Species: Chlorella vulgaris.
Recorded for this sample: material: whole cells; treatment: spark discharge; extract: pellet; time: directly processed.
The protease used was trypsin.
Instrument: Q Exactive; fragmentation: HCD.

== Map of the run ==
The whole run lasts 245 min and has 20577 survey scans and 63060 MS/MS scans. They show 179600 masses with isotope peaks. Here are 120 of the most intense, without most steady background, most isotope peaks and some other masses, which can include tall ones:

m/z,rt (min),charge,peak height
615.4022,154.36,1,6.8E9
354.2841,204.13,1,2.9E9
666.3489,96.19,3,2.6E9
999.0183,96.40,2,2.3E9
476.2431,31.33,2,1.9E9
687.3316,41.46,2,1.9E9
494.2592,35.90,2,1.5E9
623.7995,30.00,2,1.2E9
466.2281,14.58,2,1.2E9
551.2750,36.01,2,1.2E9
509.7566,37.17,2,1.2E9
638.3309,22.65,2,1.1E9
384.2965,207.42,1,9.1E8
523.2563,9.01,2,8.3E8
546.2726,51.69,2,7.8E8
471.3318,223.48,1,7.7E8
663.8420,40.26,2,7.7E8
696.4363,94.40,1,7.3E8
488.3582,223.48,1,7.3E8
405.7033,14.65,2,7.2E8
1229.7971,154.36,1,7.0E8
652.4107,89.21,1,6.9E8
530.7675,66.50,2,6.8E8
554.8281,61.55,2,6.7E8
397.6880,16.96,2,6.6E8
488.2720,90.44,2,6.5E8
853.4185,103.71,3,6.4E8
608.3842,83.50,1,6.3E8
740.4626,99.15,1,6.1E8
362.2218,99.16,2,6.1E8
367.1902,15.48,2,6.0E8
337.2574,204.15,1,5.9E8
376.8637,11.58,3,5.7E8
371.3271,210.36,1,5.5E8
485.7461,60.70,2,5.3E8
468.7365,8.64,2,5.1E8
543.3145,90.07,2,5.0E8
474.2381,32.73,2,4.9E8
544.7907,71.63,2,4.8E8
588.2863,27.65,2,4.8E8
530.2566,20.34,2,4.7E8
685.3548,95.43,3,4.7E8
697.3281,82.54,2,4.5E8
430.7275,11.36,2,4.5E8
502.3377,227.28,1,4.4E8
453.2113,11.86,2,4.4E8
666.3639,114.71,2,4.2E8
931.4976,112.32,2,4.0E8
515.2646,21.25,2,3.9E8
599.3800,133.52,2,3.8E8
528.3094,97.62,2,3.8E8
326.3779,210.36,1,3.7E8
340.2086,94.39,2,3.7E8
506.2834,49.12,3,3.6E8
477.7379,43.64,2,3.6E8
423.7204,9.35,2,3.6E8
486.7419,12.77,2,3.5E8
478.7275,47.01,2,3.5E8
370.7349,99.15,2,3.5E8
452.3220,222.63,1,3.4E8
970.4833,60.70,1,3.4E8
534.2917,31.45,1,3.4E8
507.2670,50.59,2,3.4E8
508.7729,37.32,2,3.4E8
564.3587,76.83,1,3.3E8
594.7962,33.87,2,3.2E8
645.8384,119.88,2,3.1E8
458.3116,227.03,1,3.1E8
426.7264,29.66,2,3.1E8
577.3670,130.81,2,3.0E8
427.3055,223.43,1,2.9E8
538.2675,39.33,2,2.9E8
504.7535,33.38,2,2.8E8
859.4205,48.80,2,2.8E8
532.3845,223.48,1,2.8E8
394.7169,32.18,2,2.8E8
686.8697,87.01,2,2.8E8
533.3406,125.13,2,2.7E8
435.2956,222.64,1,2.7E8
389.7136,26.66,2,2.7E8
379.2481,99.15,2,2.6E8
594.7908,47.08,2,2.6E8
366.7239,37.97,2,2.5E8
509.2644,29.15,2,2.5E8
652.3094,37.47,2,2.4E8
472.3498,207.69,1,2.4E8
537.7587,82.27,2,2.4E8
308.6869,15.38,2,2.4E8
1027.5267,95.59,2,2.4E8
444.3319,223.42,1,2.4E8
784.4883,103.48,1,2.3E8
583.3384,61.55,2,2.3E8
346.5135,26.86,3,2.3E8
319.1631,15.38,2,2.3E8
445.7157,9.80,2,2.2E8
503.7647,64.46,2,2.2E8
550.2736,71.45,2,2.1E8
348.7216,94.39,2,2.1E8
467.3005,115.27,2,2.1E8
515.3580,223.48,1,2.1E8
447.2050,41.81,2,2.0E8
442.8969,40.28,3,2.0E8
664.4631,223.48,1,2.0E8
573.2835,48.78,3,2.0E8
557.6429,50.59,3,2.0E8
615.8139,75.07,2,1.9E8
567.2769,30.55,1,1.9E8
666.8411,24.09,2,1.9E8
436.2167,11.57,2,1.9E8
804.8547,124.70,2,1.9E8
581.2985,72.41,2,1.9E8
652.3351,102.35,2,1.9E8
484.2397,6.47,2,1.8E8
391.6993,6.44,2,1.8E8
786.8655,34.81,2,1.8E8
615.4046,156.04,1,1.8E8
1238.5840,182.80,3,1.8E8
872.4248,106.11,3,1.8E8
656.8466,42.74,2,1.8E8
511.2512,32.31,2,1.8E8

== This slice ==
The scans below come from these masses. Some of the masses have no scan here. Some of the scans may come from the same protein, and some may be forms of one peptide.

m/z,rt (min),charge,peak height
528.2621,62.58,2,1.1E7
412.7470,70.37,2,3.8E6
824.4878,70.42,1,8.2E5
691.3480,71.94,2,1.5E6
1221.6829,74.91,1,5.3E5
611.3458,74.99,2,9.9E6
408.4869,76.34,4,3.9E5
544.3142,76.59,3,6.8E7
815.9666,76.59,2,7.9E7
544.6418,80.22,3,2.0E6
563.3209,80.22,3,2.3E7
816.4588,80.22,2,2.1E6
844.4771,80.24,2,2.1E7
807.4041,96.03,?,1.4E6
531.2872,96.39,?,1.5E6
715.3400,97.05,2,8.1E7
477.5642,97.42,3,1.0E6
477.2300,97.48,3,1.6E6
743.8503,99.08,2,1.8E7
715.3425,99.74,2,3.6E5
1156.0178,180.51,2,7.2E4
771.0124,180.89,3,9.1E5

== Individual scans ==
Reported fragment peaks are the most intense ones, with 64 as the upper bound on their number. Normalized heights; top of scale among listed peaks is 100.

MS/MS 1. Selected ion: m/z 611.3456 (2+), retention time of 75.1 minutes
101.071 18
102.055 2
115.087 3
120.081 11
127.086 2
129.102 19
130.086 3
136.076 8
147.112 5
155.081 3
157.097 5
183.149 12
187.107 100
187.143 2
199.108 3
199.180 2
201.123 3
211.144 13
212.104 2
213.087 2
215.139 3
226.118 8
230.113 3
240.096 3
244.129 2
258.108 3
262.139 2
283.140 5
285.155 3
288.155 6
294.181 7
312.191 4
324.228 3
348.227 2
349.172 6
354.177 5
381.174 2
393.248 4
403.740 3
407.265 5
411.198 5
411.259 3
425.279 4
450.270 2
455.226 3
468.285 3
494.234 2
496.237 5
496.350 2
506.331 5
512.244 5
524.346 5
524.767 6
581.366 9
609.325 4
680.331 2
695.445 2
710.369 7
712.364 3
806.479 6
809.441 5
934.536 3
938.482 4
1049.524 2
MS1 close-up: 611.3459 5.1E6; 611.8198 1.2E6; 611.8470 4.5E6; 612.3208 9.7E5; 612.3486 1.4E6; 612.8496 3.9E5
Plausible peptides:
1. LPITVGPQQTPA (confidence 0.99)
Source protein: Uncharacterized protein (D9Q98_005915, A0A9D4Z115)
Matched peaks:
  101.07 imm. Q
  127.09 int GP-CO
  129.10 int VG-CO
  155.08 int GP
  157.10 int VG
  183.15 a2
  187.11 y2
  187.14 int IT-CO
  199.11 int TP
  201.12 int TV
  211.14 b2
  212.10 int QT-H2O
  215.14 int IT
  226.12 int PQ
  230.11 int QT
  283.14 int GPQ
  288.16 y3
  294.18 int PIT-H2O
  312.19 int PIT
  324.23 b3
  354.18 int PQQ
  407.27 b4-H2O
  411.20 int GPQQ
  411.26 int PITV
  425.28 b4
  455.23 int PQQT
  468.29 int PITVG
  496.35 a5
  506.33 b5-H2O
  524.35 b5
  581.37 b6
  680.33 y7-H2O
  806.48 b8
  934.54 b9

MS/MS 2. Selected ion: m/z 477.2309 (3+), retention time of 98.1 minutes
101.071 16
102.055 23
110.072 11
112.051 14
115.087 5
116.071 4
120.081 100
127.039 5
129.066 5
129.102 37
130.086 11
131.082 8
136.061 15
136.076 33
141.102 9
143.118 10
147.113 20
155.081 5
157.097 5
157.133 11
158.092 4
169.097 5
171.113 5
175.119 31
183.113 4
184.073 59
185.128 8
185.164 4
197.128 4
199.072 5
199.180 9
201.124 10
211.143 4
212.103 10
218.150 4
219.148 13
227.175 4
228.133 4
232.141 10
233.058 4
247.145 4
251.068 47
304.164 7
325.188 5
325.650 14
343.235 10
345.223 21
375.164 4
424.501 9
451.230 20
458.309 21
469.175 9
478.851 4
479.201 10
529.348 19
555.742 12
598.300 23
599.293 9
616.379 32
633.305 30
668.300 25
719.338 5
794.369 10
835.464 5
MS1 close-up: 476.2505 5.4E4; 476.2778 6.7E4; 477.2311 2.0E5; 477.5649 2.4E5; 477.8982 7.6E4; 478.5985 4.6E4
Plausible peptides:
1. YPNLQSEFFER (confidence 0.98)
Source protein: Uncharacterized protein (D9Q98_005915, A0A9D4Z115)
Matched peaks:
  101.07 imm. Q
  102.06 imm. E
  120.08 imm. F
  136.08 imm. Y
  158.09 y1-NH3
  175.12 y1
  304.16 y2
  325.19 int PNL
  375.16 b3
  451.23 y3
  598.30 y4
  599.29 b5-NH3

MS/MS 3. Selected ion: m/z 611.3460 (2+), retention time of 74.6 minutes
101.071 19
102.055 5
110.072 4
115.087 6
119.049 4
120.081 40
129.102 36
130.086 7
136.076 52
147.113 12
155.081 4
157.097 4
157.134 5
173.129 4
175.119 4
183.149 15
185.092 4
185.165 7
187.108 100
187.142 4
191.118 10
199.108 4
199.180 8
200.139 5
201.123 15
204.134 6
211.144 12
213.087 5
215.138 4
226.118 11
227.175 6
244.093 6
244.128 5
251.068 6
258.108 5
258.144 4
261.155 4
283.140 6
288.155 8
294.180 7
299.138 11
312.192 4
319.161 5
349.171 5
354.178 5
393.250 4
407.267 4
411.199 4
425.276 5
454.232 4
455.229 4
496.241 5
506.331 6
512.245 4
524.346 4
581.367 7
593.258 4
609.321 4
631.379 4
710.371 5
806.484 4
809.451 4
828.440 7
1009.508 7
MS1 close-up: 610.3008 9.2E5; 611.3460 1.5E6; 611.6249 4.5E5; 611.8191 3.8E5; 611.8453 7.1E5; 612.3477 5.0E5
The same precursor as scan 1. Shared peaks include that scan's b2, b4, b5, b6, b8, y2 and y3.
Plausible peptides:
1. LPITVGPQQTPA (confidence 0.98)
Source protein: Uncharacterized protein (D9Q98_005915, A0A9D4Z115)
Matched peaks:
  101.07 imm. Q
  183.15 a2
  187.11 y2
  211.14 b2
  258.14 int TVG
  283.14 int GPQ
  288.16 y3
  294.18 int PIT-H2O
  312.19 int PIT
  354.18 int PQQ
  407.27 b4-H2O
  411.20 int GPQQ
  425.28 b4
  506.33 b5-H2O
  524.35 b5
  581.37 b6
  806.48 b8

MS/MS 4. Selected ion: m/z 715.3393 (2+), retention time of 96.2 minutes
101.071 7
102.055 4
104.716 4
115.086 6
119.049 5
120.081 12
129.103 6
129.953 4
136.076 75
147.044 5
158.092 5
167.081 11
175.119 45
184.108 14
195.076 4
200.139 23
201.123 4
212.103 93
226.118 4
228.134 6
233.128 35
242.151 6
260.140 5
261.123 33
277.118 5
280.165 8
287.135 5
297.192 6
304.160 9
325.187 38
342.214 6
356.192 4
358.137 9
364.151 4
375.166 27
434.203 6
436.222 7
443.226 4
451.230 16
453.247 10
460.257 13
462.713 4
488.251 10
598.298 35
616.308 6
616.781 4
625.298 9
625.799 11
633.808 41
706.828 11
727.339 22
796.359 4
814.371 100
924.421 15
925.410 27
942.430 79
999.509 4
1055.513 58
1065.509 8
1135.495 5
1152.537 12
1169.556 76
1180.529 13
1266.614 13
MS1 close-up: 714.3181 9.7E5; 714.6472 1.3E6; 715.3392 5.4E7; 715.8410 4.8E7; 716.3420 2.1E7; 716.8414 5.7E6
Same neutral mass as scan 2, in a different charge state, but 2 min earlier. Recurring here: scan 2's b3, y1, y2, y3 and y4.
Plausible peptides:
1. YPNLQSEFFER (confidence 0.99)
Source protein: Uncharacterized protein (D9Q98_005915, A0A9D4Z115)
Matched peaks:
  101.07 imm. Q
  102.06 imm. E
  120.08 imm. F
  136.08 imm. Y
  158.09 y1-NH3
  175.12 y1
  184.11 int PN-CO
  200.14 int NL-CO
  212.10 int PN
  228.13 int NL
  233.13 a2
  242.15 int LQ
  261.12 b2
  277.12 int EF
  287.14 y2-NH3
  304.16 y2
  325.19 int PNL
  356.19 int NLQ
  358.14 b3-NH3
  364.15 int SEF
  375.17 b3
  434.20 y3-NH3
  443.23 int NLQS
  451.23 y3
  453.25 int PNLQ
  460.26 a4
  462.71 y7-H2O^2
  488.25 b4
  598.30 y4
  616.31 b5
  625.30 y10-NH3^2
  625.80 y10-NH3^2 M+1
  633.81 y10^2
  706.83 prec-NH3^2
  727.34 y5
  796.36 y6-H2O
  814.37 y6
  924.42 y7-H2O
  925.41 y7-NH3
  942.43 y7
  1055.51 y8
  1152.54 y9-NH3
  1169.56 y9
  1266.61 y10

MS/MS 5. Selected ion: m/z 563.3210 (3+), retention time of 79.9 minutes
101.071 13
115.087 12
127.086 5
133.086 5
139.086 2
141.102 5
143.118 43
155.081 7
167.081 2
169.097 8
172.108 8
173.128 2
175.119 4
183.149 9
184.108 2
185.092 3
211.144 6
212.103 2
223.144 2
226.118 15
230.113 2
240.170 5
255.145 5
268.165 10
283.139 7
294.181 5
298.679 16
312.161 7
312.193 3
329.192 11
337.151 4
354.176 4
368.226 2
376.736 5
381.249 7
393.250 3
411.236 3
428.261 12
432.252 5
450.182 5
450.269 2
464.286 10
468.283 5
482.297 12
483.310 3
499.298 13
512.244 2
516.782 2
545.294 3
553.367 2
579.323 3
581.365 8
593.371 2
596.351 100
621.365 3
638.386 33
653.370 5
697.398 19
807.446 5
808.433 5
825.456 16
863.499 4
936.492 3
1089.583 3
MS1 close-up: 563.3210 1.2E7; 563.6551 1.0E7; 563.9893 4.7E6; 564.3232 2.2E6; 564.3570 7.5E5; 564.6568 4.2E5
Plausible peptides:
1. [Carbamidomethyl]-LPITVGPQQTPAVGPR (confidence 0.75)
2. anything else (confidence 0.25)
Source protein: Uncharacterized protein (D9Q98_005915, A0A9D4Z115), if the peptide is right
Matched peaks:
  101.07 imm. Q
  127.09 int GP-CO
  141.10 int PA-CO
  143.12 a1
  155.08 int GP
  169.10 int PA
  175.12 y1
  183.15 int PI-CO
  211.14 int PI
  212.10 int QT-H2O
  226.12 int PQ
  230.11 int QT
  240.17 a2
  255.15 y2-NH3
  268.17 b2
  283.14 int GPQ
  294.18 int PIT-H2O
  298.68 y6^2
  312.19 int PIT
  329.19 y3
  354.18 int PQQ
  381.25 b3
  411.24 y4-NH3
  428.26 y4
  464.29 b4-H2O
  468.28 int PITVG
  482.30 b4
  499.30 y5
  516.78 y10-H2O^2
  545.29 y11-H2O^2
  553.37 a5
  579.32 y6-NH3
  581.37 b5
  596.35 y6
  638.39 b6
  697.40 y7
  807.45 y8-H2O
  808.43 y8-NH3
  825.46 y8
  863.50 b8
  936.49 y9-NH3
  1089.58 y11-H2O

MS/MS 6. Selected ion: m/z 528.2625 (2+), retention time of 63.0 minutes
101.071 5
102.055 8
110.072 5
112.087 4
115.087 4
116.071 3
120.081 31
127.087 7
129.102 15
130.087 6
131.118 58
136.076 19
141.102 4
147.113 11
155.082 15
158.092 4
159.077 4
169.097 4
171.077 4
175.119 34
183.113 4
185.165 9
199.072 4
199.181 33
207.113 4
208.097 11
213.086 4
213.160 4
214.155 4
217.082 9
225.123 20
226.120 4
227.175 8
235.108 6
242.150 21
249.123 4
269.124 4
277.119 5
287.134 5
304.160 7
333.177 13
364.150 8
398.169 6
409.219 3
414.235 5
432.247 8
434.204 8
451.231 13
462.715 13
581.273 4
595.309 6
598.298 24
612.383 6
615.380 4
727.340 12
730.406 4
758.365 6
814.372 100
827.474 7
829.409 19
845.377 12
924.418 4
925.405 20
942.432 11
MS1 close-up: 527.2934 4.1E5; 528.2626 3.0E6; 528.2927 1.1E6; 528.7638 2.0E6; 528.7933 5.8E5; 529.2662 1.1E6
Against scan 4, this peptide measures about 374.15 Da lighter. The peaks in common include that scan's y1, y2, y3, y4, y5, y6 and y7. Shifted by that mass: that scan's b5 to 242.15 (b2 here).
Plausible peptides:
1. LQSEFFER (confidence 0.99)
Source protein: Uncharacterized protein (D9Q98_005915, A0A9D4Z115)
Matched peaks:
  101.07 imm. Q
  102.06 imm. E
  112.09 imm. R-NH3
  120.08 imm. F
  158.09 y1-NH3
  175.12 y1
  199.07 int SE-H2O
  214.16 a2
  217.08 int SE
  225.12 b2-NH3
  242.15 b2
  249.12 int EF-CO
  277.12 int EF
  287.13 y2-NH3
  304.16 y2
  364.15 int SEF
  434.20 y3-NH3
  451.23 y3
  462.72 y7-H2O^2
  581.27 y4-NH3
  598.30 y4
  727.34 y5
  814.37 y6
  924.42 y7-H2O
  925.41 y7-NH3
  942.43 y7

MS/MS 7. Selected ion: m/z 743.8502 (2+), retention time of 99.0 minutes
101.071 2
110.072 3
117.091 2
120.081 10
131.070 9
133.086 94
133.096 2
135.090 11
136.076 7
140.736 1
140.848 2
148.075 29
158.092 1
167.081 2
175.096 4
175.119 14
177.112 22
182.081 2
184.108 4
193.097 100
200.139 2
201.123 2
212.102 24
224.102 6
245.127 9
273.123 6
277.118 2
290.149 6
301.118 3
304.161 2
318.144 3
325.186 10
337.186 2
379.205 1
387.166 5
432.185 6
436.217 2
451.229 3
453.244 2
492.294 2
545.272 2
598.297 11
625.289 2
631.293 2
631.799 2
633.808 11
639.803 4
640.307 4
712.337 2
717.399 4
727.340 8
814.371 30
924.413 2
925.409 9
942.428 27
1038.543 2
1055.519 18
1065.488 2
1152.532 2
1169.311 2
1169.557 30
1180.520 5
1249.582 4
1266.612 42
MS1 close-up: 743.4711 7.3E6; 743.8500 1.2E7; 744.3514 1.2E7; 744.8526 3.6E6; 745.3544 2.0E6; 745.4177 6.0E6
Relative to scan 2, this peptide measures about 57.01 Da heavier. Recurring here: that scan's y1, y2, y3 and y4. Shifted by that mass: that scan's b3 to 432.19.
Plausible peptides:
1. [Carbamidomethyl]-YPNLQSEFFER (confidence 0.85)
2. anything else (confidence 0.15)
Source protein: Uncharacterized protein (D9Q98_005915, A0A9D4Z115)
Matched peaks:
  101.07 imm. Q
  120.08 imm. F
  136.08 imm. Y
  158.09 y1-NH3
  175.12 y1
  184.11 int PN-CO
  193.10 a1
  212.10 int PN
  277.12 int EF
  290.15 a2
  304.16 y2
  318.14 b2
  325.19 int PNL
  432.19 b3
  451.23 y3
  453.24 int PNLQ
  545.27 b4
  598.30 y4
  625.29 y10-NH3^2
  633.81 y10^2
  727.34 y5
  814.37 y6
  924.41 y7-H2O
  925.41 y7-NH3
  942.43 y7
  1055.52 y8
  1152.53 y9-NH3
  1169.56 y9
  1249.58 y10-NH3
  1266.61 y10

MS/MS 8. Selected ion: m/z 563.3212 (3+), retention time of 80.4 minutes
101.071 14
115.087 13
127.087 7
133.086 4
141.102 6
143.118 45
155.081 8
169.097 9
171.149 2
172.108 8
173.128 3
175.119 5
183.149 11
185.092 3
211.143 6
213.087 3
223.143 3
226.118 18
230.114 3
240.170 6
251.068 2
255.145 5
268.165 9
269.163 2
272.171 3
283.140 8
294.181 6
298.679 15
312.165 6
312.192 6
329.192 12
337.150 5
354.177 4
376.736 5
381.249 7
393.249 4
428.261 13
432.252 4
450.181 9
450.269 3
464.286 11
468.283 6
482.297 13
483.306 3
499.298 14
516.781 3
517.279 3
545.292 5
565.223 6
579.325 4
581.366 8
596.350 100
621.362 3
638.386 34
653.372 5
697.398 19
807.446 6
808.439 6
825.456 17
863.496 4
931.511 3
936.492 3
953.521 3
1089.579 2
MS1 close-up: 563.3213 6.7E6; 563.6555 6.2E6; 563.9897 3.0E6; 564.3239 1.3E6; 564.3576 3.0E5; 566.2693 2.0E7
Plausible peptides:
1. [Carbamidomethyl]-LPITVGPQQTPAVGPR (confidence 0.70)
2. anything else (confidence 0.30)
Source protein: Uncharacterized protein (D9Q98_005915, A0A9D4Z115), if the peptide is right
Matched peaks:
  101.07 imm. Q
  127.09 int GP-CO
  141.10 int PA-CO
  143.12 a1
  155.08 int GP
  169.10 int PA
  175.12 y1
  183.15 int PI-CO
  211.14 int PI
  226.12 int PQ
  230.11 int QT
  240.17 a2
  255.15 y2-NH3
  268.17 b2
  272.17 y2
  283.14 int GPQ
  294.18 int PIT-H2O
  298.68 y6^2
  312.17 y3-NH3
  312.19 int PIT
  329.19 y3
  354.18 int PQQ
  381.25 b3
  428.26 y4
  464.29 b4-H2O
  468.28 int PITVG
  482.30 b4
  499.30 y5
  516.78 y10-H2O^2
  517.28 y10-NH3^2
  545.29 y11-H2O^2
  579.33 y6-NH3
  581.37 b5
  596.35 y6
  638.39 b6
  697.40 y7
  807.45 y8-H2O
  825.46 y8
  863.50 b8
  936.49 y9-NH3
  953.52 y9
  1089.58 y11-H2O

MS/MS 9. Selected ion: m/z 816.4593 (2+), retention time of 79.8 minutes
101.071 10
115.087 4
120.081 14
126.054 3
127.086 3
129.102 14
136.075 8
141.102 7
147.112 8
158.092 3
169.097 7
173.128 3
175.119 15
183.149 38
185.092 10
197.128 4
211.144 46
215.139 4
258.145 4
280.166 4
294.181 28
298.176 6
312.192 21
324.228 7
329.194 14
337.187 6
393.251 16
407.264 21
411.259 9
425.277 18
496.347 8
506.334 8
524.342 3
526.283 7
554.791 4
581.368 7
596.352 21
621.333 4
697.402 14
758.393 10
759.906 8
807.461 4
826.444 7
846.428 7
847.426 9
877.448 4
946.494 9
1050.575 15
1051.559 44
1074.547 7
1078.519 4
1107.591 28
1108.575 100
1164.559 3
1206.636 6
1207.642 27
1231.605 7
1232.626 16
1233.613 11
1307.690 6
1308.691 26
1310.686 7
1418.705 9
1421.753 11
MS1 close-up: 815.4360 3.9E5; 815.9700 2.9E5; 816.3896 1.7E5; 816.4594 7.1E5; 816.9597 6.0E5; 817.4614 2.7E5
Compared with scan 3, the neutral mass is about 410.23 Da heavier. Recurring here: that scan's b2, b4, b5 and b6.
Plausible peptides:
1. LPITVGPQQ[Deamidated]TPAVGPR (confidence 0.90)
2. LPITVGPQ[Deamidated]QTPAVGPR (confidence 0.05)
The peaks do not settle the modification site.
Source protein: Uncharacterized protein (D9Q98_005915, A0A9D4Z115)
Matched peaks (first sequence):
  101.07 imm. Q
  141.10 int PA-CO
  158.09 y1-NH3
  169.10 int PA
  175.12 y1
  183.15 a2
  197.13 int IT-H2O
  211.14 b2
  215.14 int IT
  258.15 int TVG
  294.18 int PIT-H2O
  312.19 int PIT
  324.23 b3
  329.19 y3
  407.26 b4-H2O
  411.26 int PITV
  425.28 b4
  496.35 a5
  506.33 b5-H2O
  524.34 b5
  526.28 y10^2
  554.79 y11^2
  581.37 b6
  596.35 y6
  697.40 y7
  807.46 prec-H2O^2
  826.44 y8
  1051.56 y10
  1108.58 y11
  1207.64 y12
  1308.69 y13

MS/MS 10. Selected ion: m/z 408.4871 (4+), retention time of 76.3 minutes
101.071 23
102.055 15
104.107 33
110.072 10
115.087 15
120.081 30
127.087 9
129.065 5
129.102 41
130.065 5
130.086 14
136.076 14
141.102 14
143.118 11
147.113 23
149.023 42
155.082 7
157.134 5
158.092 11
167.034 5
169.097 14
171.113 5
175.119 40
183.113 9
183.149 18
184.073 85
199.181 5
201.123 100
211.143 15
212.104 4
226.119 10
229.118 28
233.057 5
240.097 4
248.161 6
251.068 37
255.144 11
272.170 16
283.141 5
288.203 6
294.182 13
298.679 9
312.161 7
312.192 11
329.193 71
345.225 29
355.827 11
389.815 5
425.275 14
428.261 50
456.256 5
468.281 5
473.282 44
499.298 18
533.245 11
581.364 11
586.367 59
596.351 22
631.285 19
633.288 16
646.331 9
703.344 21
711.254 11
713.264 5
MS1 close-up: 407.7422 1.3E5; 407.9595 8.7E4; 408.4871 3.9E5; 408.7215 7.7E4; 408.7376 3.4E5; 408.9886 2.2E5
Against scan 9, the neutral mass is about 0.98 Da lighter. Shared peaks include that scan's b2, b4, b6, y1, y3 and y6.
Plausible peptides:
1. LPITVGPQQTPAVGPR (confidence 0.98)
Source protein: Uncharacterized protein (D9Q98_005915, A0A9D4Z115)
Matched peaks:
  101.07 imm. Q
  158.09 y1-NH3
  175.12 y1
  183.15 a2
  211.14 b2
  255.14 y2-NH3
  272.17 y2
  283.14 int GPQ
  294.18 int PIT-H2O
  298.68 y6^2
  312.19 int PIT
  329.19 y3
  425.28 b4
  428.26 y4
  468.28 int PITVG
  499.30 y5
  581.36 b6
  596.35 y6

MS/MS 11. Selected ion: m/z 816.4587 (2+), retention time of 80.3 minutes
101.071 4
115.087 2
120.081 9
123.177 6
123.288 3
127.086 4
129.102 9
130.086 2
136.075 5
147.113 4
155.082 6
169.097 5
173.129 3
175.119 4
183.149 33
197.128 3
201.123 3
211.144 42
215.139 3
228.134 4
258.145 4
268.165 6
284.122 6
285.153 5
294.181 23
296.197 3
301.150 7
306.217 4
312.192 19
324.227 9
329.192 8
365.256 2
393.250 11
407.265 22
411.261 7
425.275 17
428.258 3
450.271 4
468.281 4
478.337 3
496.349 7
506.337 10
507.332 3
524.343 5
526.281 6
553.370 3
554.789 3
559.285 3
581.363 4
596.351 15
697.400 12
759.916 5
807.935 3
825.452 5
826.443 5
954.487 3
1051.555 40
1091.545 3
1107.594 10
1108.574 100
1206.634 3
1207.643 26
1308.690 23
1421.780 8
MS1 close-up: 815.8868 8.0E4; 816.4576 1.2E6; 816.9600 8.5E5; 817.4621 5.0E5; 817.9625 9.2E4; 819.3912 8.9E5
The same precursor as scan 9. Shared peaks include that scan's y7, y8, y10, y10^2, y11, y11^2, y12 and y13.
Plausible peptides:
1. LPITVGPQQ[Deamidated]TPAVGPR (confidence 0.55)
2. LPITVGPQ[Deamidated]QTPAVGPR (confidence 0.40)
The peaks do not settle the modification site.
Source protein: Uncharacterized protein (D9Q98_005915, A0A9D4Z115)
Matched peaks (first sequence):
  101.07 imm. Q
  127.09 int GP-CO
  155.08 int GP
  169.10 int PA
  173.13 int TV-CO
  175.12 y1
  183.15 a2
  197.13 int IT-H2O
  201.12 int TV
  211.14 b2
  215.14 int IT
  228.13 int AVG
  258.15 int TVG
  268.17 int PAV
  294.18 int PIT-H2O
  306.22 b3-H2O
  312.19 int PIT
  324.23 b3
  329.19 y3
  407.27 b4-H2O
  411.26 int PITV
  425.28 b4
  428.26 y4
  468.28 int PITVG
  496.35 a5
  506.34 b5-H2O
  524.34 b5
  526.28 y10^2
  553.37 a6
  554.79 y11^2
  581.36 b6
  596.35 y6
  697.40 y7
  759.92 y15^2
  807.94 prec-NH3^2
  826.44 y8
  954.49 y9
  1051.56 y10
  1091.55 y11-NH3
  1108.57 y11
  1207.64 y12
  1308.69 y13
  1421.78 y14

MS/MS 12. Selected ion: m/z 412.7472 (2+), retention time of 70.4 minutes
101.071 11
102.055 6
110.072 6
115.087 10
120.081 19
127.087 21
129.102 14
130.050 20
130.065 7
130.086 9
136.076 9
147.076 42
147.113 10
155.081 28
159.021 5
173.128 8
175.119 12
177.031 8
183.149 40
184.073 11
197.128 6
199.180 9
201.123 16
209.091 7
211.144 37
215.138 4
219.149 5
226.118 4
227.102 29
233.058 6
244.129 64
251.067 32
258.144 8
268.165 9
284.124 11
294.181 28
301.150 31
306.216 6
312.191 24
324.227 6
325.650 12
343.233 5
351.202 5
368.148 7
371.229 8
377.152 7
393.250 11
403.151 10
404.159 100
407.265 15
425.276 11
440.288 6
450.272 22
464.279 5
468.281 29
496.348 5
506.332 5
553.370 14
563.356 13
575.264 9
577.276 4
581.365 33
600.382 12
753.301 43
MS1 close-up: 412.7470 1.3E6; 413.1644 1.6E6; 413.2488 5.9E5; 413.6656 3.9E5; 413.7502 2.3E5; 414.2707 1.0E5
Against scan 1, this peptide measures about 397.20 Da lighter. The peaks in common include scan 1's b2, b3, b4 and b6.
Plausible peptides:
1. LPITVGPQ (confidence 0.99)
Source protein: Uncharacterized protein (D9Q98_005915, A0A9D4Z115)
Matched peaks:
  101.07 imm. Q
  130.05 y1-NH3
  147.08 y1
  183.15 a2
  211.14 b2
  226.12 y2-H2O
  227.10 y2-NH3
  244.13 y2
  258.14 int TVG
  284.12 y3-NH3
  294.18 int PIT-H2O
  301.15 y3
  306.22 b3-H2O
  312.19 int PIT
  324.23 b3
  371.23 int ITVG
  407.27 b4-H2O
  425.28 b4
  468.28 int PITVG
  506.33 b5-H2O
  553.37 a6
  563.36 b6-H2O
  581.37 b6

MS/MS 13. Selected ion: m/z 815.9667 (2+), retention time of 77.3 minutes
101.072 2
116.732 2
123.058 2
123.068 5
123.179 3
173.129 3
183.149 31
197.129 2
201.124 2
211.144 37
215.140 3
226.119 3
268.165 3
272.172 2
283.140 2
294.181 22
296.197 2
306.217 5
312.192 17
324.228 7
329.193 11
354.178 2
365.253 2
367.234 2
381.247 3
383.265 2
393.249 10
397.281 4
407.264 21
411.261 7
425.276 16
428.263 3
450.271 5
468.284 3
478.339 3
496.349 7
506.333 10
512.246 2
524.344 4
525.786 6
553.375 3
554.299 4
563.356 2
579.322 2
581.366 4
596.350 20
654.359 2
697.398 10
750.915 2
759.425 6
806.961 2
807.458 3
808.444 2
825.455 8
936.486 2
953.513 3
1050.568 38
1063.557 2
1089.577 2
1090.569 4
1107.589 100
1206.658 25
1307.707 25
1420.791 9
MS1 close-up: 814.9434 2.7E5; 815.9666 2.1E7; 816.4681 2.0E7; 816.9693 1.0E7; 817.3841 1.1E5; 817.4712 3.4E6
The same neutral mass as scan 10, in a different charge state. The peaks in common include that scan's b2, b4, b6, y2, y3, y4 and y6.
Plausible peptides:
1. LPITVGPQQTPAVGPR (confidence 0.99)
Source protein: Uncharacterized protein (D9Q98_005915, A0A9D4Z115)
Matched peaks:
  101.07 imm. Q
  173.13 int TV-CO
  183.15 a2
  197.13 int IT-H2O
  201.12 int TV
  211.14 b2
  215.14 int IT
  226.12 int PQ
  268.17 int PAV
  272.17 y2
  283.14 int GPQ
  294.18 int PIT-H2O
  306.22 b3-H2O
  312.19 int PIT
  324.23 b3
  329.19 y3
  354.18 int PQQ
  397.28 a4
  407.26 b4-H2O
  411.26 int PITV
  425.28 b4
  428.26 y4
  468.28 int PITVG
  496.35 a5
  506.33 b5-H2O
  524.34 b5
  525.79 y10^2
  553.38 a6
  554.30 y11^2
  563.36 b6-H2O
  579.32 y6-NH3
  581.37 b6
  596.35 y6
  654.36 y13^2
  697.40 y7
  750.92 y15-NH3^2
  759.43 y15^2
  806.96 prec-H2O^2
  807.46 prec-NH3^2
  825.46 y8
  936.49 y9-NH3
  953.51 y9
  1050.57 y10
  1089.58 y11-H2O
  1090.57 y11-NH3
  1107.59 y11
  1206.66 y12
  1307.71 y13
  1420.79 y14

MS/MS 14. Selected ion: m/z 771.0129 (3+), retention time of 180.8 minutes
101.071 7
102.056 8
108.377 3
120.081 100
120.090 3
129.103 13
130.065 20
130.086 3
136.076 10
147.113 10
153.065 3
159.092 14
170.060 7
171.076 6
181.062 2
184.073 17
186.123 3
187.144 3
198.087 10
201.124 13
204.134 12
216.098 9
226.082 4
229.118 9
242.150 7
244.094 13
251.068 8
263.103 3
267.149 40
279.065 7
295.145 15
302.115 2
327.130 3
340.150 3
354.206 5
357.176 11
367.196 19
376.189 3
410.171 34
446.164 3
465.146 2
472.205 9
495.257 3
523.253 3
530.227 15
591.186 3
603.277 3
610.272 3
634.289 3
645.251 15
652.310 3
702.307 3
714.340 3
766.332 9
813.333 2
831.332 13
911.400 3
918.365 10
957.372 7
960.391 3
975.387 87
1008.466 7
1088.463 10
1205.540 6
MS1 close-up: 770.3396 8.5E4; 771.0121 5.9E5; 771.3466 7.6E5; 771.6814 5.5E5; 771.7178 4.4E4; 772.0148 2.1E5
Plausible peptides:
1. FFDLQDLENTIGSWDM[Dioxidation]YGK (confidence 0.90)
Source protein: Uncharacterized protein (D9Q98_005915, A0A9D4Z115)
Matched peaks:
  101.07 imm. Q
  102.06 imm. E
  120.08 imm. F
  129.10 y1-H2O
  130.09 y1-NH3
  136.08 imm. Y
  147.11 y1
  159.09 imm. W
  186.12 y2-H2O
  198.09 int NT-H2O
  201.12 int DL-CO
  204.13 y2
  216.10 int NT
  229.12 int DL
  242.15 int LQ
  244.09 int QD
  251.07 int DM[Dioxidation]-CO
  263.10 int FD
  267.15 a2
  279.07 int DM[Dioxidation]
  295.15 b2
  302.12 int WD
  357.18 int DLQ
  367.20 y3
  376.19 int FDL
  410.17 b3
  446.16 int GSWD
  465.15 int WDM[Dioxidation]
  472.21 int DLQD
  495.26 a4
  523.25 b4
  530.23 y4
  634.29 b5-NH3
  645.25 y5
  766.33 b6
  831.33 y6
  918.37 y7
  957.37 y8-H2O
  975.39 y8
  1008.47 b8
  1088.46 y9
  1205.54 b10-H2O

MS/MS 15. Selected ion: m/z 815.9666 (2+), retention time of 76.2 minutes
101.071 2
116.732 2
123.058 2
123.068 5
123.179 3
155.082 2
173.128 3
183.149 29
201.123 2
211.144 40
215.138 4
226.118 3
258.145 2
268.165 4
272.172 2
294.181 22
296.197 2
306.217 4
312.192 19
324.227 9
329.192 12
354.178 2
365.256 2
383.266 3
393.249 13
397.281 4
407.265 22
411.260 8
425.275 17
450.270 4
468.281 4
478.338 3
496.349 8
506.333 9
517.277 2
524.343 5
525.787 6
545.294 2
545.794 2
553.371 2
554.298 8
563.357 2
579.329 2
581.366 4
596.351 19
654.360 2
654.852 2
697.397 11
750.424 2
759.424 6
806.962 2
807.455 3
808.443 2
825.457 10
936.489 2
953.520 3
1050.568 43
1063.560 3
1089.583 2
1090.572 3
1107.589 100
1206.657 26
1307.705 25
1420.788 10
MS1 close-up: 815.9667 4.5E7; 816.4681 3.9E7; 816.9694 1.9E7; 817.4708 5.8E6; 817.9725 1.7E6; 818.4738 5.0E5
The same precursor as scan 13. The peaks in common include scan 13's y10^2, y11, y11^2, y12, y13, y13^2, y14 and y15^2.
Plausible peptides:
1. LPITVGPQQTPAVGPR (confidence 0.99)
Source protein: Uncharacterized protein (D9Q98_005915, A0A9D4Z115)
Matched peaks:
  101.07 imm. Q
  155.08 int GP
  173.13 int TV-CO
  183.15 a2
  201.12 int TV
  211.14 b2
  215.14 int IT
  226.12 int PQ
  258.15 int TVG
  268.17 int PAV
  272.17 y2
  294.18 int PIT-H2O
  306.22 b3-H2O
  312.19 int PIT
  324.23 b3
  329.19 y3
  354.18 int PQQ
  397.28 a4
  407.27 b4-H2O
  411.26 int PITV
  425.28 b4
  468.28 int PITVG
  496.35 a5
  506.33 b5-H2O
  517.28 y10-NH3^2
  524.34 b5
  525.79 y10^2
  545.29 y11-H2O^2
  545.79 y11-H2O^2 M+1
  553.37 a6
  554.30 y11^2
  563.36 b6-H2O
  579.33 y6-NH3
  581.37 b6
  596.35 y6
  654.36 y13^2
  697.40 y7
  750.42 y15-H2O^2
  759.42 y15^2
  806.96 prec-H2O^2
  807.46 prec-NH3^2
  825.46 y8
  936.49 y9-NH3
  953.52 y9
  1050.57 y10
  1089.58 y11-H2O
  1090.57 y11-NH3
  1107.59 y11
  1206.66 y12
  1307.71 y13
  1420.79 y14

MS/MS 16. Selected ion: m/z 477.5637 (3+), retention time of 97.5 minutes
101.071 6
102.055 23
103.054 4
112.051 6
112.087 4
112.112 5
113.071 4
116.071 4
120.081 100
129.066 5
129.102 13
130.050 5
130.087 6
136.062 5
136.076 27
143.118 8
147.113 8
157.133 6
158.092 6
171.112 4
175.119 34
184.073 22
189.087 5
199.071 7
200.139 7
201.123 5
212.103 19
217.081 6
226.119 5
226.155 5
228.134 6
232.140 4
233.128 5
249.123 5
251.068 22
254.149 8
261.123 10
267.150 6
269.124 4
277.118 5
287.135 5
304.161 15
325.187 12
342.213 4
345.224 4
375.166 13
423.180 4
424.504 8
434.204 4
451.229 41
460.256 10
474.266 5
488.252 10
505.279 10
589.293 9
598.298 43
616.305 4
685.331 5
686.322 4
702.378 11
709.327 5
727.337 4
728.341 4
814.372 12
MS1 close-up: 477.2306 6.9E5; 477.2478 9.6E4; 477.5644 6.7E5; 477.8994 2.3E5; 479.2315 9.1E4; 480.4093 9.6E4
Plausible peptides:
1. YPNLQSEFFER picked at isotope +1 (confidence 0.99)
Source protein: Uncharacterized protein (D9Q98_005915, A0A9D4Z115)
Matched peaks:
  101.07 imm. Q
  102.06 imm. E
  112.09 imm. R-NH3
  120.08 imm. F
  136.08 imm. Y
  158.09 y1-NH3
  175.12 y1
  189.09 int SE-CO
  199.07 int SE-H2O
  200.14 int NL-CO
  212.10 int PN
  217.08 int SE
  226.12 y3^2
  228.13 int NL
  233.13 a2
  249.12 int EF-CO
  261.12 b2
  277.12 int EF
  287.14 y2-NH3
  304.16 y2
  325.19 int PNL
  375.17 b3
  434.20 y3-NH3
  451.23 y3
  460.26 a4
  488.25 b4
  598.30 y4
  616.31 b5
  685.33 b6-H2O
  709.33 y5-H2O
  727.34 y5
  728.34 y5 M+1
  814.37 y6

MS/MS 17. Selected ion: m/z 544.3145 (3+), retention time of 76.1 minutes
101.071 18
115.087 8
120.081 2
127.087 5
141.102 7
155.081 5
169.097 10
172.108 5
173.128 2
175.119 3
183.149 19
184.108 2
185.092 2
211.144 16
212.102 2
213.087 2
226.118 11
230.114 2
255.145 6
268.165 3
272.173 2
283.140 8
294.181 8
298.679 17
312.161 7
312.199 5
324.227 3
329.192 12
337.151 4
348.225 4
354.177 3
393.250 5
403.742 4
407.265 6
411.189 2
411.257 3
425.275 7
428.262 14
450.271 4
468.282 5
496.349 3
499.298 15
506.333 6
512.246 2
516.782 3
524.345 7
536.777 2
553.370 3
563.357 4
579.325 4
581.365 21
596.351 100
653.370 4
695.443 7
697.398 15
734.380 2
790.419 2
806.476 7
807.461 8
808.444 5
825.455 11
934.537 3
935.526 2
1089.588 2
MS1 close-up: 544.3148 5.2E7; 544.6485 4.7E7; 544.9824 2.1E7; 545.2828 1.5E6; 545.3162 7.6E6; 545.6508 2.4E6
The same neutral mass as scan 10, at another charge and at about the same time. Recurring here: that scan's b6, y1, y2, y3, y4, y5, y6 and y6^2.
Plausible peptides:
1. LPITVGPQQTPAVGPR (confidence 0.99)
Source protein: Uncharacterized protein (D9Q98_005915, A0A9D4Z115)
Matched peaks:
  101.07 imm. Q
  127.09 int GP-CO
  141.10 int PA-CO
  155.08 int GP
  169.10 int PA
  175.12 y1
  183.15 a2
  211.14 b2
  212.10 int QT-H2O
  226.12 int PQ
  230.11 int QT
  255.15 y2-NH3
  268.17 int PAV
  272.17 y2
  283.14 int GPQ
  298.68 y6^2
  324.23 b3
  329.19 y3
  354.18 int PQQ
  407.27 b4-H2O
  411.26 int PITV
  425.28 b4
  428.26 y4
  468.28 int PITVG
  496.35 a5
  499.30 y5
  506.33 b5-H2O
  516.78 y10-H2O^2
  524.35 b5
  553.37 a6
  563.36 b6-H2O
  579.33 y6-NH3
  581.37 b6
  596.35 y6
  697.40 y7
  806.48 b8
  825.46 y8
  934.54 b9
  1089.59 y11-H2O

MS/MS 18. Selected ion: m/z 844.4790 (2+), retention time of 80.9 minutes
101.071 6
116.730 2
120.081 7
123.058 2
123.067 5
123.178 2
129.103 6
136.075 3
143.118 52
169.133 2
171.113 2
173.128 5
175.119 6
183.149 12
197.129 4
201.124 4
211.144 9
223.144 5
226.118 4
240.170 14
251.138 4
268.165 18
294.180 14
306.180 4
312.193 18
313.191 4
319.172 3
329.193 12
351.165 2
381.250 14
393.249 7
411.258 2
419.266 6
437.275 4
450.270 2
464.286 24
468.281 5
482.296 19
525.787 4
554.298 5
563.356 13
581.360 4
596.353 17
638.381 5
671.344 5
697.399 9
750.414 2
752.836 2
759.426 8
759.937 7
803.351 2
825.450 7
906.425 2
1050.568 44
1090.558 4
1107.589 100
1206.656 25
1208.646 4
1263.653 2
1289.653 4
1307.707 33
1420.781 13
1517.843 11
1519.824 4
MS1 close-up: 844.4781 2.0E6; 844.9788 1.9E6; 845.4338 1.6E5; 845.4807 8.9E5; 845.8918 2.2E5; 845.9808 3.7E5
Relative to scan 17, this peptide measures about 57.02 Da heavier. Shared peaks include scan 17's y1, y3, y6, y7 and y8. Shifted by that mass: that scan's b2 to 268.17, b3 to 381.25, b4 to 482.30, b5 to 581.36, b6 to 638.38.
Plausible peptides:
1. [Carbamidomethyl]-LPITVGPQQTPAVGPR (confidence 0.85)
2. anything else (confidence 0.15)
Source protein: Uncharacterized protein (D9Q98_005915, A0A9D4Z115)
Matched peaks:
  101.07 imm. Q
  143.12 a1
  171.11 b1
  173.13 int TV-CO
  175.12 y1
  183.15 int PI-CO
  201.12 int TV
  211.14 int PI
  226.12 int PQ
  240.17 a2
  268.17 b2
  294.18 int PIT-H2O
  312.19 int PIT
  329.19 y3
  381.25 b3
  411.26 int PITV
  464.29 b4-H2O
  468.28 int PITVG
  482.30 b4
  525.79 y10^2
  554.30 y11^2
  563.36 b5-H2O
  581.36 b5
  596.35 y6
  638.38 b6
  697.40 y7
  750.41 y15-H2O^2
  759.43 y15^2
  825.45 y8
  1050.57 y10
  1090.56 y11-NH3
  1107.59 y11
  1206.66 y12
  1307.71 y13
  1420.78 y14
  1517.84 y15

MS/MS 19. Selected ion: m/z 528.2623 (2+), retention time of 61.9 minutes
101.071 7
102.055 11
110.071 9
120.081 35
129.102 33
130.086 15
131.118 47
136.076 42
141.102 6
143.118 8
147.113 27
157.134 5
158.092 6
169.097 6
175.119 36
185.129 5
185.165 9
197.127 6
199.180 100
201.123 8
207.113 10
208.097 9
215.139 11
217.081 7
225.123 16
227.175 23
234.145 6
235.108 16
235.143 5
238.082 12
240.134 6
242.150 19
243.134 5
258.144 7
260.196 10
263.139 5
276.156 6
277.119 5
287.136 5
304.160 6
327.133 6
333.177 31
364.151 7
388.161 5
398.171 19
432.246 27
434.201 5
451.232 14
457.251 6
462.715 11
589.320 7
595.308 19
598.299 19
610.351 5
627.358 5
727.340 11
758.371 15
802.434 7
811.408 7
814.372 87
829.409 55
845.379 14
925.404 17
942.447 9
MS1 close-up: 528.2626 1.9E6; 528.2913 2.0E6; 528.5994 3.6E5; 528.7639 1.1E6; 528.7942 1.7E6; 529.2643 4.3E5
Same precursor as scan 6. Shared peaks include that scan's b2, y1, y2, y3, y4, y5 and y6.
Plausible peptides:
1. LQSEFFER (confidence 0.99)
Source protein: Uncharacterized protein (D9Q98_005915, A0A9D4Z115)
Matched peaks:
  101.07 imm. Q
  102.06 imm. E
  120.08 imm. F
  158.09 y1-NH3
  175.12 y1
  225.12 b2-NH3
  242.15 b2
  287.14 y2-NH3
  304.16 y2
  364.15 int SEF
  434.20 y3-NH3
  451.23 y3
  462.72 y7-H2O^2
  598.30 y4
  727.34 y5
  814.37 y6
  925.40 y7-NH3

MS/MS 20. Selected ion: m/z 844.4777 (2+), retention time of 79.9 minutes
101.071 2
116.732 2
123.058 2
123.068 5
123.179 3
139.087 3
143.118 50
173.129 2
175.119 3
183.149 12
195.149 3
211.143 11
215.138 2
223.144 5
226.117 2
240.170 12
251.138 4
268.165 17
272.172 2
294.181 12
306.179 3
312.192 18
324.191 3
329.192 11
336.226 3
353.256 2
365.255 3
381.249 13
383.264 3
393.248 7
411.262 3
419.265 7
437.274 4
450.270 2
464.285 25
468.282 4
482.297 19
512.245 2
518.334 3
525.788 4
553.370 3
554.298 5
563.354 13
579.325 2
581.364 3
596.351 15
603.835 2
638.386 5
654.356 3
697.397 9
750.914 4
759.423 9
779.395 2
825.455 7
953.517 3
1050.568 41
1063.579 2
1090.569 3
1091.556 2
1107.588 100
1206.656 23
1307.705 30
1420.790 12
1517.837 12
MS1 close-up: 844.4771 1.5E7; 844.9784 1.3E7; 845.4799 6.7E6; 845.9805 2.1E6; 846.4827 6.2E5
Same precursor as scan 18. The peaks in common include scan 18's y10^2, y11, y11^2, y12, y13, y14, y15 and y15^2.
Plausible peptides:
1. [Carbamidomethyl]-LPITVGPQQTPAVGPR (confidence 0.85)
2. anything else (confidence 0.15)
Source protein: Uncharacterized protein (D9Q98_005915, A0A9D4Z115)
Matched peaks:
  101.07 imm. Q
  143.12 a1
  175.12 y1
  183.15 int PI-CO
  211.14 int PI
  215.14 int IT
  226.12 int PQ
  240.17 a2
  268.17 b2
  272.17 y2
  294.18 int PIT-H2O
  312.19 int PIT
  329.19 y3
  353.26 a3
  381.25 b3
  411.26 int PITV
  464.29 b4-H2O
  468.28 int PITVG
  482.30 b4
  525.79 y10^2
  553.37 a5
  554.30 y11^2
  563.35 b5-H2O
  579.33 y6-NH3
  581.36 b5
  596.35 y6
  603.84 y12^2
  638.39 b6
  654.36 y13^2
  697.40 y7
  750.91 y15-NH3^2
  759.42 y15^2
  825.46 y8
  953.52 y9
  1050.57 y10
  1090.57 y11-NH3
  1107.59 y11
  1206.66 y12
  1307.71 y13
  1420.79 y14
  1517.84 y15

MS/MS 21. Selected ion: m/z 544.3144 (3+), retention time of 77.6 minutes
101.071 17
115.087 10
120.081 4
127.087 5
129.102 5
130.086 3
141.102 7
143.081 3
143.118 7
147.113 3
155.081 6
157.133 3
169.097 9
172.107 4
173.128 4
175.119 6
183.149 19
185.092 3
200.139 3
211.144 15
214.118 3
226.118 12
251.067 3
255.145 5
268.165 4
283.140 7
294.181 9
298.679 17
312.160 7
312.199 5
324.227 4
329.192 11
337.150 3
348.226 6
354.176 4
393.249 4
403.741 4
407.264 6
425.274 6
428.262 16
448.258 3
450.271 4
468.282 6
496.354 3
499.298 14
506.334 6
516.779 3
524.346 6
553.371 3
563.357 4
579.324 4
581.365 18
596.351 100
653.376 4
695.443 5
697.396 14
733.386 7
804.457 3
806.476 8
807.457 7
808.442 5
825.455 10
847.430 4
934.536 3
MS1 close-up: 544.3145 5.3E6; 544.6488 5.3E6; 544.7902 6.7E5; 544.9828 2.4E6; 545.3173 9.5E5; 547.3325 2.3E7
The same precursor as scan 17, but 2 min later. Recurring here: scan 17's y1, y3, y4, y5, y6, y6^2, y7 and y8.
Plausible peptides:
1. LPITVGPQQTPAVGPR (confidence 0.99)
Source protein: Uncharacterized protein (D9Q98_005915, A0A9D4Z115)
Matched peaks:
  101.07 imm. Q
  127.09 int GP-CO
  141.10 int PA-CO
  155.08 int GP
  169.10 int PA
  175.12 y1
  183.15 a2
  211.14 b2
  226.12 int PQ
  255.15 y2-NH3
  268.17 int PAV
  283.14 int GPQ
  298.68 y6^2
  324.23 b3
  329.19 y3
  354.18 int PQQ
  407.26 b4-H2O
  425.27 b4
  428.26 y4
  468.28 int PITVG
  499.30 y5
  506.33 b5-H2O
  516.78 y10-H2O^2
  524.35 b5
  553.37 a6
  563.36 b6-H2O
  579.32 y6-NH3
  581.37 b6
  596.35 y6
  697.40 y7
  806.48 b8
  825.46 y8
  934.54 b9

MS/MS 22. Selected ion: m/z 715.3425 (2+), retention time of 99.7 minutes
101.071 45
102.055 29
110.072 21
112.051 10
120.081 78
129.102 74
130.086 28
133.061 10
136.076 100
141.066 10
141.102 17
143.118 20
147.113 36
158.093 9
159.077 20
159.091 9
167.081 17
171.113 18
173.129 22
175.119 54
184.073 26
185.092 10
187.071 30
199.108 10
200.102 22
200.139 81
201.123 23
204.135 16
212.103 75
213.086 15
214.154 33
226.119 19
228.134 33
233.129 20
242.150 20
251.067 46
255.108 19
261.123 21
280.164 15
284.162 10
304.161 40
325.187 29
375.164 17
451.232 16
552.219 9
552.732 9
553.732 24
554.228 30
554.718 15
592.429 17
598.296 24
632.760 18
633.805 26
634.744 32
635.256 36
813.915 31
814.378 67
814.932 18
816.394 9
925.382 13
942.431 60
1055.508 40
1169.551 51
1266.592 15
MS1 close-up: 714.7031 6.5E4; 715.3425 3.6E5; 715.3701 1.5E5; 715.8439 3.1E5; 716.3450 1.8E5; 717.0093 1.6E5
The same neutral mass as scan 2, at another charge, but 2 min later. Recurring here: that scan's b3, y1, y2, y3 and y4.
Plausible peptides:
1. YPNLQSEFFER (confidence 0.99)
Source protein: Uncharacterized protein (D9Q98_005915, A0A9D4Z115)
Matched peaks:
  101.07 imm. Q
  102.06 imm. E
  120.08 imm. F
  136.08 imm. Y
  158.09 y1-NH3
  175.12 y1
  233.13 a2
  261.12 b2
  304.16 y2
  325.19 int PNL
  375.16 b3
  451.23 y3
  598.30 y4
  633.81 y10^2
  814.38 y6
  942.43 y7
  1055.51 y8
  1169.55 y9
  1266.59 y10

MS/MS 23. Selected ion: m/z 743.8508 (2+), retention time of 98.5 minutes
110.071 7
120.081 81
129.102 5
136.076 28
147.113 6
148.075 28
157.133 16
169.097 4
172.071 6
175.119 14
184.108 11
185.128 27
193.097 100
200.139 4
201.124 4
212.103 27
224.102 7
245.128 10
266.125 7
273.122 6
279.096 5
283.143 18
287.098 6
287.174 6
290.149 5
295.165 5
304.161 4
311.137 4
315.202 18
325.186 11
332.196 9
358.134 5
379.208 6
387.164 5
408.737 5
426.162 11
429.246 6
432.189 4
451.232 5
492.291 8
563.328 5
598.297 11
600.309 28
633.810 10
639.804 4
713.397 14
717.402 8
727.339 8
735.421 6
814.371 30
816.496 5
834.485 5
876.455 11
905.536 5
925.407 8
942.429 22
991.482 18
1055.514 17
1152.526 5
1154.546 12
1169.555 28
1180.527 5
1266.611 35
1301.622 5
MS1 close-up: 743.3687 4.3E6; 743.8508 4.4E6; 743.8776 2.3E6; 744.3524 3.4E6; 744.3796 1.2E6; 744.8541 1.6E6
Same precursor as scan 7. Shared peaks include scan 7's y4, y5, y6, y7, y8, y9, y10 and y10^2.
Plausible peptides:
1. [Carbamidomethyl]-YPNLQSEFFER (confidence 0.85)
2. anything else (confidence 0.15)
Source protein: Uncharacterized protein (D9Q98_005915, A0A9D4Z115)
Matched peaks:
  120.08 imm. F
  136.08 imm. Y
  175.12 y1
  184.11 int PN-CO
  193.10 a1
  212.10 int PN
  290.15 a2
  304.16 y2
  325.19 int PNL
  432.19 b3
  451.23 y3
  598.30 y4
  633.81 y10^2
  727.34 y5
  814.37 y6
  925.41 y7-NH3
  942.43 y7
  1055.51 y8
  1152.53 y9-NH3
  1169.56 y9
  1266.61 y10

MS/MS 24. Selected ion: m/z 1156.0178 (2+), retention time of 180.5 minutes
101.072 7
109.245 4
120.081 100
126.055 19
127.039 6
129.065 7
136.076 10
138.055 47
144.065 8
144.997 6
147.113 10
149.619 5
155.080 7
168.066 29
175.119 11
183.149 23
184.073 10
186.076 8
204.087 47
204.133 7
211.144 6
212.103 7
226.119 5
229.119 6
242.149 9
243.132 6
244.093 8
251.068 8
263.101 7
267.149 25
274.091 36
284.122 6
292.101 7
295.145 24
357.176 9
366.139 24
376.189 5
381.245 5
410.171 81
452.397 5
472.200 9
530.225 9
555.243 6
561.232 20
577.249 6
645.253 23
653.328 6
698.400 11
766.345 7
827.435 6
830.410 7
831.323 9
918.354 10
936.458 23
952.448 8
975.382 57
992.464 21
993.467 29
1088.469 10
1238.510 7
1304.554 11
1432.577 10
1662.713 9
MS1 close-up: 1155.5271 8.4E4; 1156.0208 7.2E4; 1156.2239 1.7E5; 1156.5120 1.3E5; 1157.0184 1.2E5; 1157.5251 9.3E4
Same neutral mass as scan 14, in a different charge state and at about the same time. Recurring here: scan 14's y1, y2, y4, y5, y6, y7, y8 and y9.
Plausible peptides:
1. FFDLQDLENTIGSWDM[Dioxidation]YGK (confidence 0.90)
Source protein: Uncharacterized protein (D9Q98_005915, A0A9D4Z115)
Matched peaks:
  101.07 imm. Q
  120.08 imm. F
  136.08 imm. Y
  147.11 y1
  204.13 y2
  229.12 int DL
  242.15 int LQ
  243.13 int LE
  244.09 int QD
  263.10 int FD
  267.15 a2
  295.15 b2
  357.18 int DLQ
  410.17 b3
  472.20 int DLQD
  530.23 y4
  645.25 y5
  766.35 b6
  831.32 y6
  918.35 y7
  975.38 y8
  1088.47 y9
  1432.58 y12

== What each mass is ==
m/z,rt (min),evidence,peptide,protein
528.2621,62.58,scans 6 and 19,LQSEFFER,Uncharacterized protein (A0A9D4Z115)
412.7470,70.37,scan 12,LPITVGPQ,Uncharacterized protein (A0A9D4Z115)
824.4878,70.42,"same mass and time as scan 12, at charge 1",LPITVGPQ,Uncharacterized protein (A0A9D4Z115)
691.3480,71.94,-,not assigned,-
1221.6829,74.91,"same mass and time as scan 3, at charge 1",LPITVGPQQTPA,Uncharacterized protein (A0A9D4Z115)
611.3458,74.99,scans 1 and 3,LPITVGPQQTPA,Uncharacterized protein (A0A9D4Z115)
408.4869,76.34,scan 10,LPITVGPQQTPAVGPR,Uncharacterized protein (A0A9D4Z115)
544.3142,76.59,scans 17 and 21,LPITVGPQQTPAVGPR,Uncharacterized protein (A0A9D4Z115)
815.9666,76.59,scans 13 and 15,LPITVGPQQTPAVGPR,Uncharacterized protein (A0A9D4Z115)
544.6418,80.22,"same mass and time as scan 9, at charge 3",LPITVGPQQ[Deamidated]TPAVGPR (site uncertain),Uncharacterized protein (A0A9D4Z115)
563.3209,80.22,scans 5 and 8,[Carbamidomethyl]-LPITVGPQQTPAVGPR (uncertain),"Uncharacterized protein (A0A9D4Z115), if the peptide is right"
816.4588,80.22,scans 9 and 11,LPITVGPQQ[Deamidated]TPAVGPR (site uncertain),Uncharacterized protein (A0A9D4Z115)
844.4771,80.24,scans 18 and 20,[Carbamidomethyl]-LPITVGPQQTPAVGPR,Uncharacterized protein (A0A9D4Z115)
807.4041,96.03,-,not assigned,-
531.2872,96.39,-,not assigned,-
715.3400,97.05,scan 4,YPNLQSEFFER,Uncharacterized protein (A0A9D4Z115)
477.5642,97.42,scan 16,YPNLQSEFFER picked at isotope +1,Uncharacterized protein (A0A9D4Z115)
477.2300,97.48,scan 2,YPNLQSEFFER,Uncharacterized protein (A0A9D4Z115)
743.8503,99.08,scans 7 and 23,[Carbamidomethyl]-YPNLQSEFFER,Uncharacterized protein (A0A9D4Z115)
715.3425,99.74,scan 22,YPNLQSEFFER,Uncharacterized protein (A0A9D4Z115)
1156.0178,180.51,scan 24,FFDLQDLENTIGSWDM[Dioxidation]YGK,Uncharacterized protein (A0A9D4Z115)
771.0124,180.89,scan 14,FFDLQDLENTIGSWDM[Dioxidation]YGK,Uncharacterized protein (A0A9D4Z115)

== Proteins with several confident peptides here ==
- Scans 1, 2, 3, 4, 6, 7, 9, 10, 11, 12, 13, 14, 15, 16, 17, 18, 19, 20, 21, 22, 23 and 24: 6 peptides of Uncharacterized protein (D9Q98_005915, A0A9D4Z115). These scans cover residues 42-60, 66-76 and 111-126 of its 129 residues. Scans 5 and 8 may belong here too.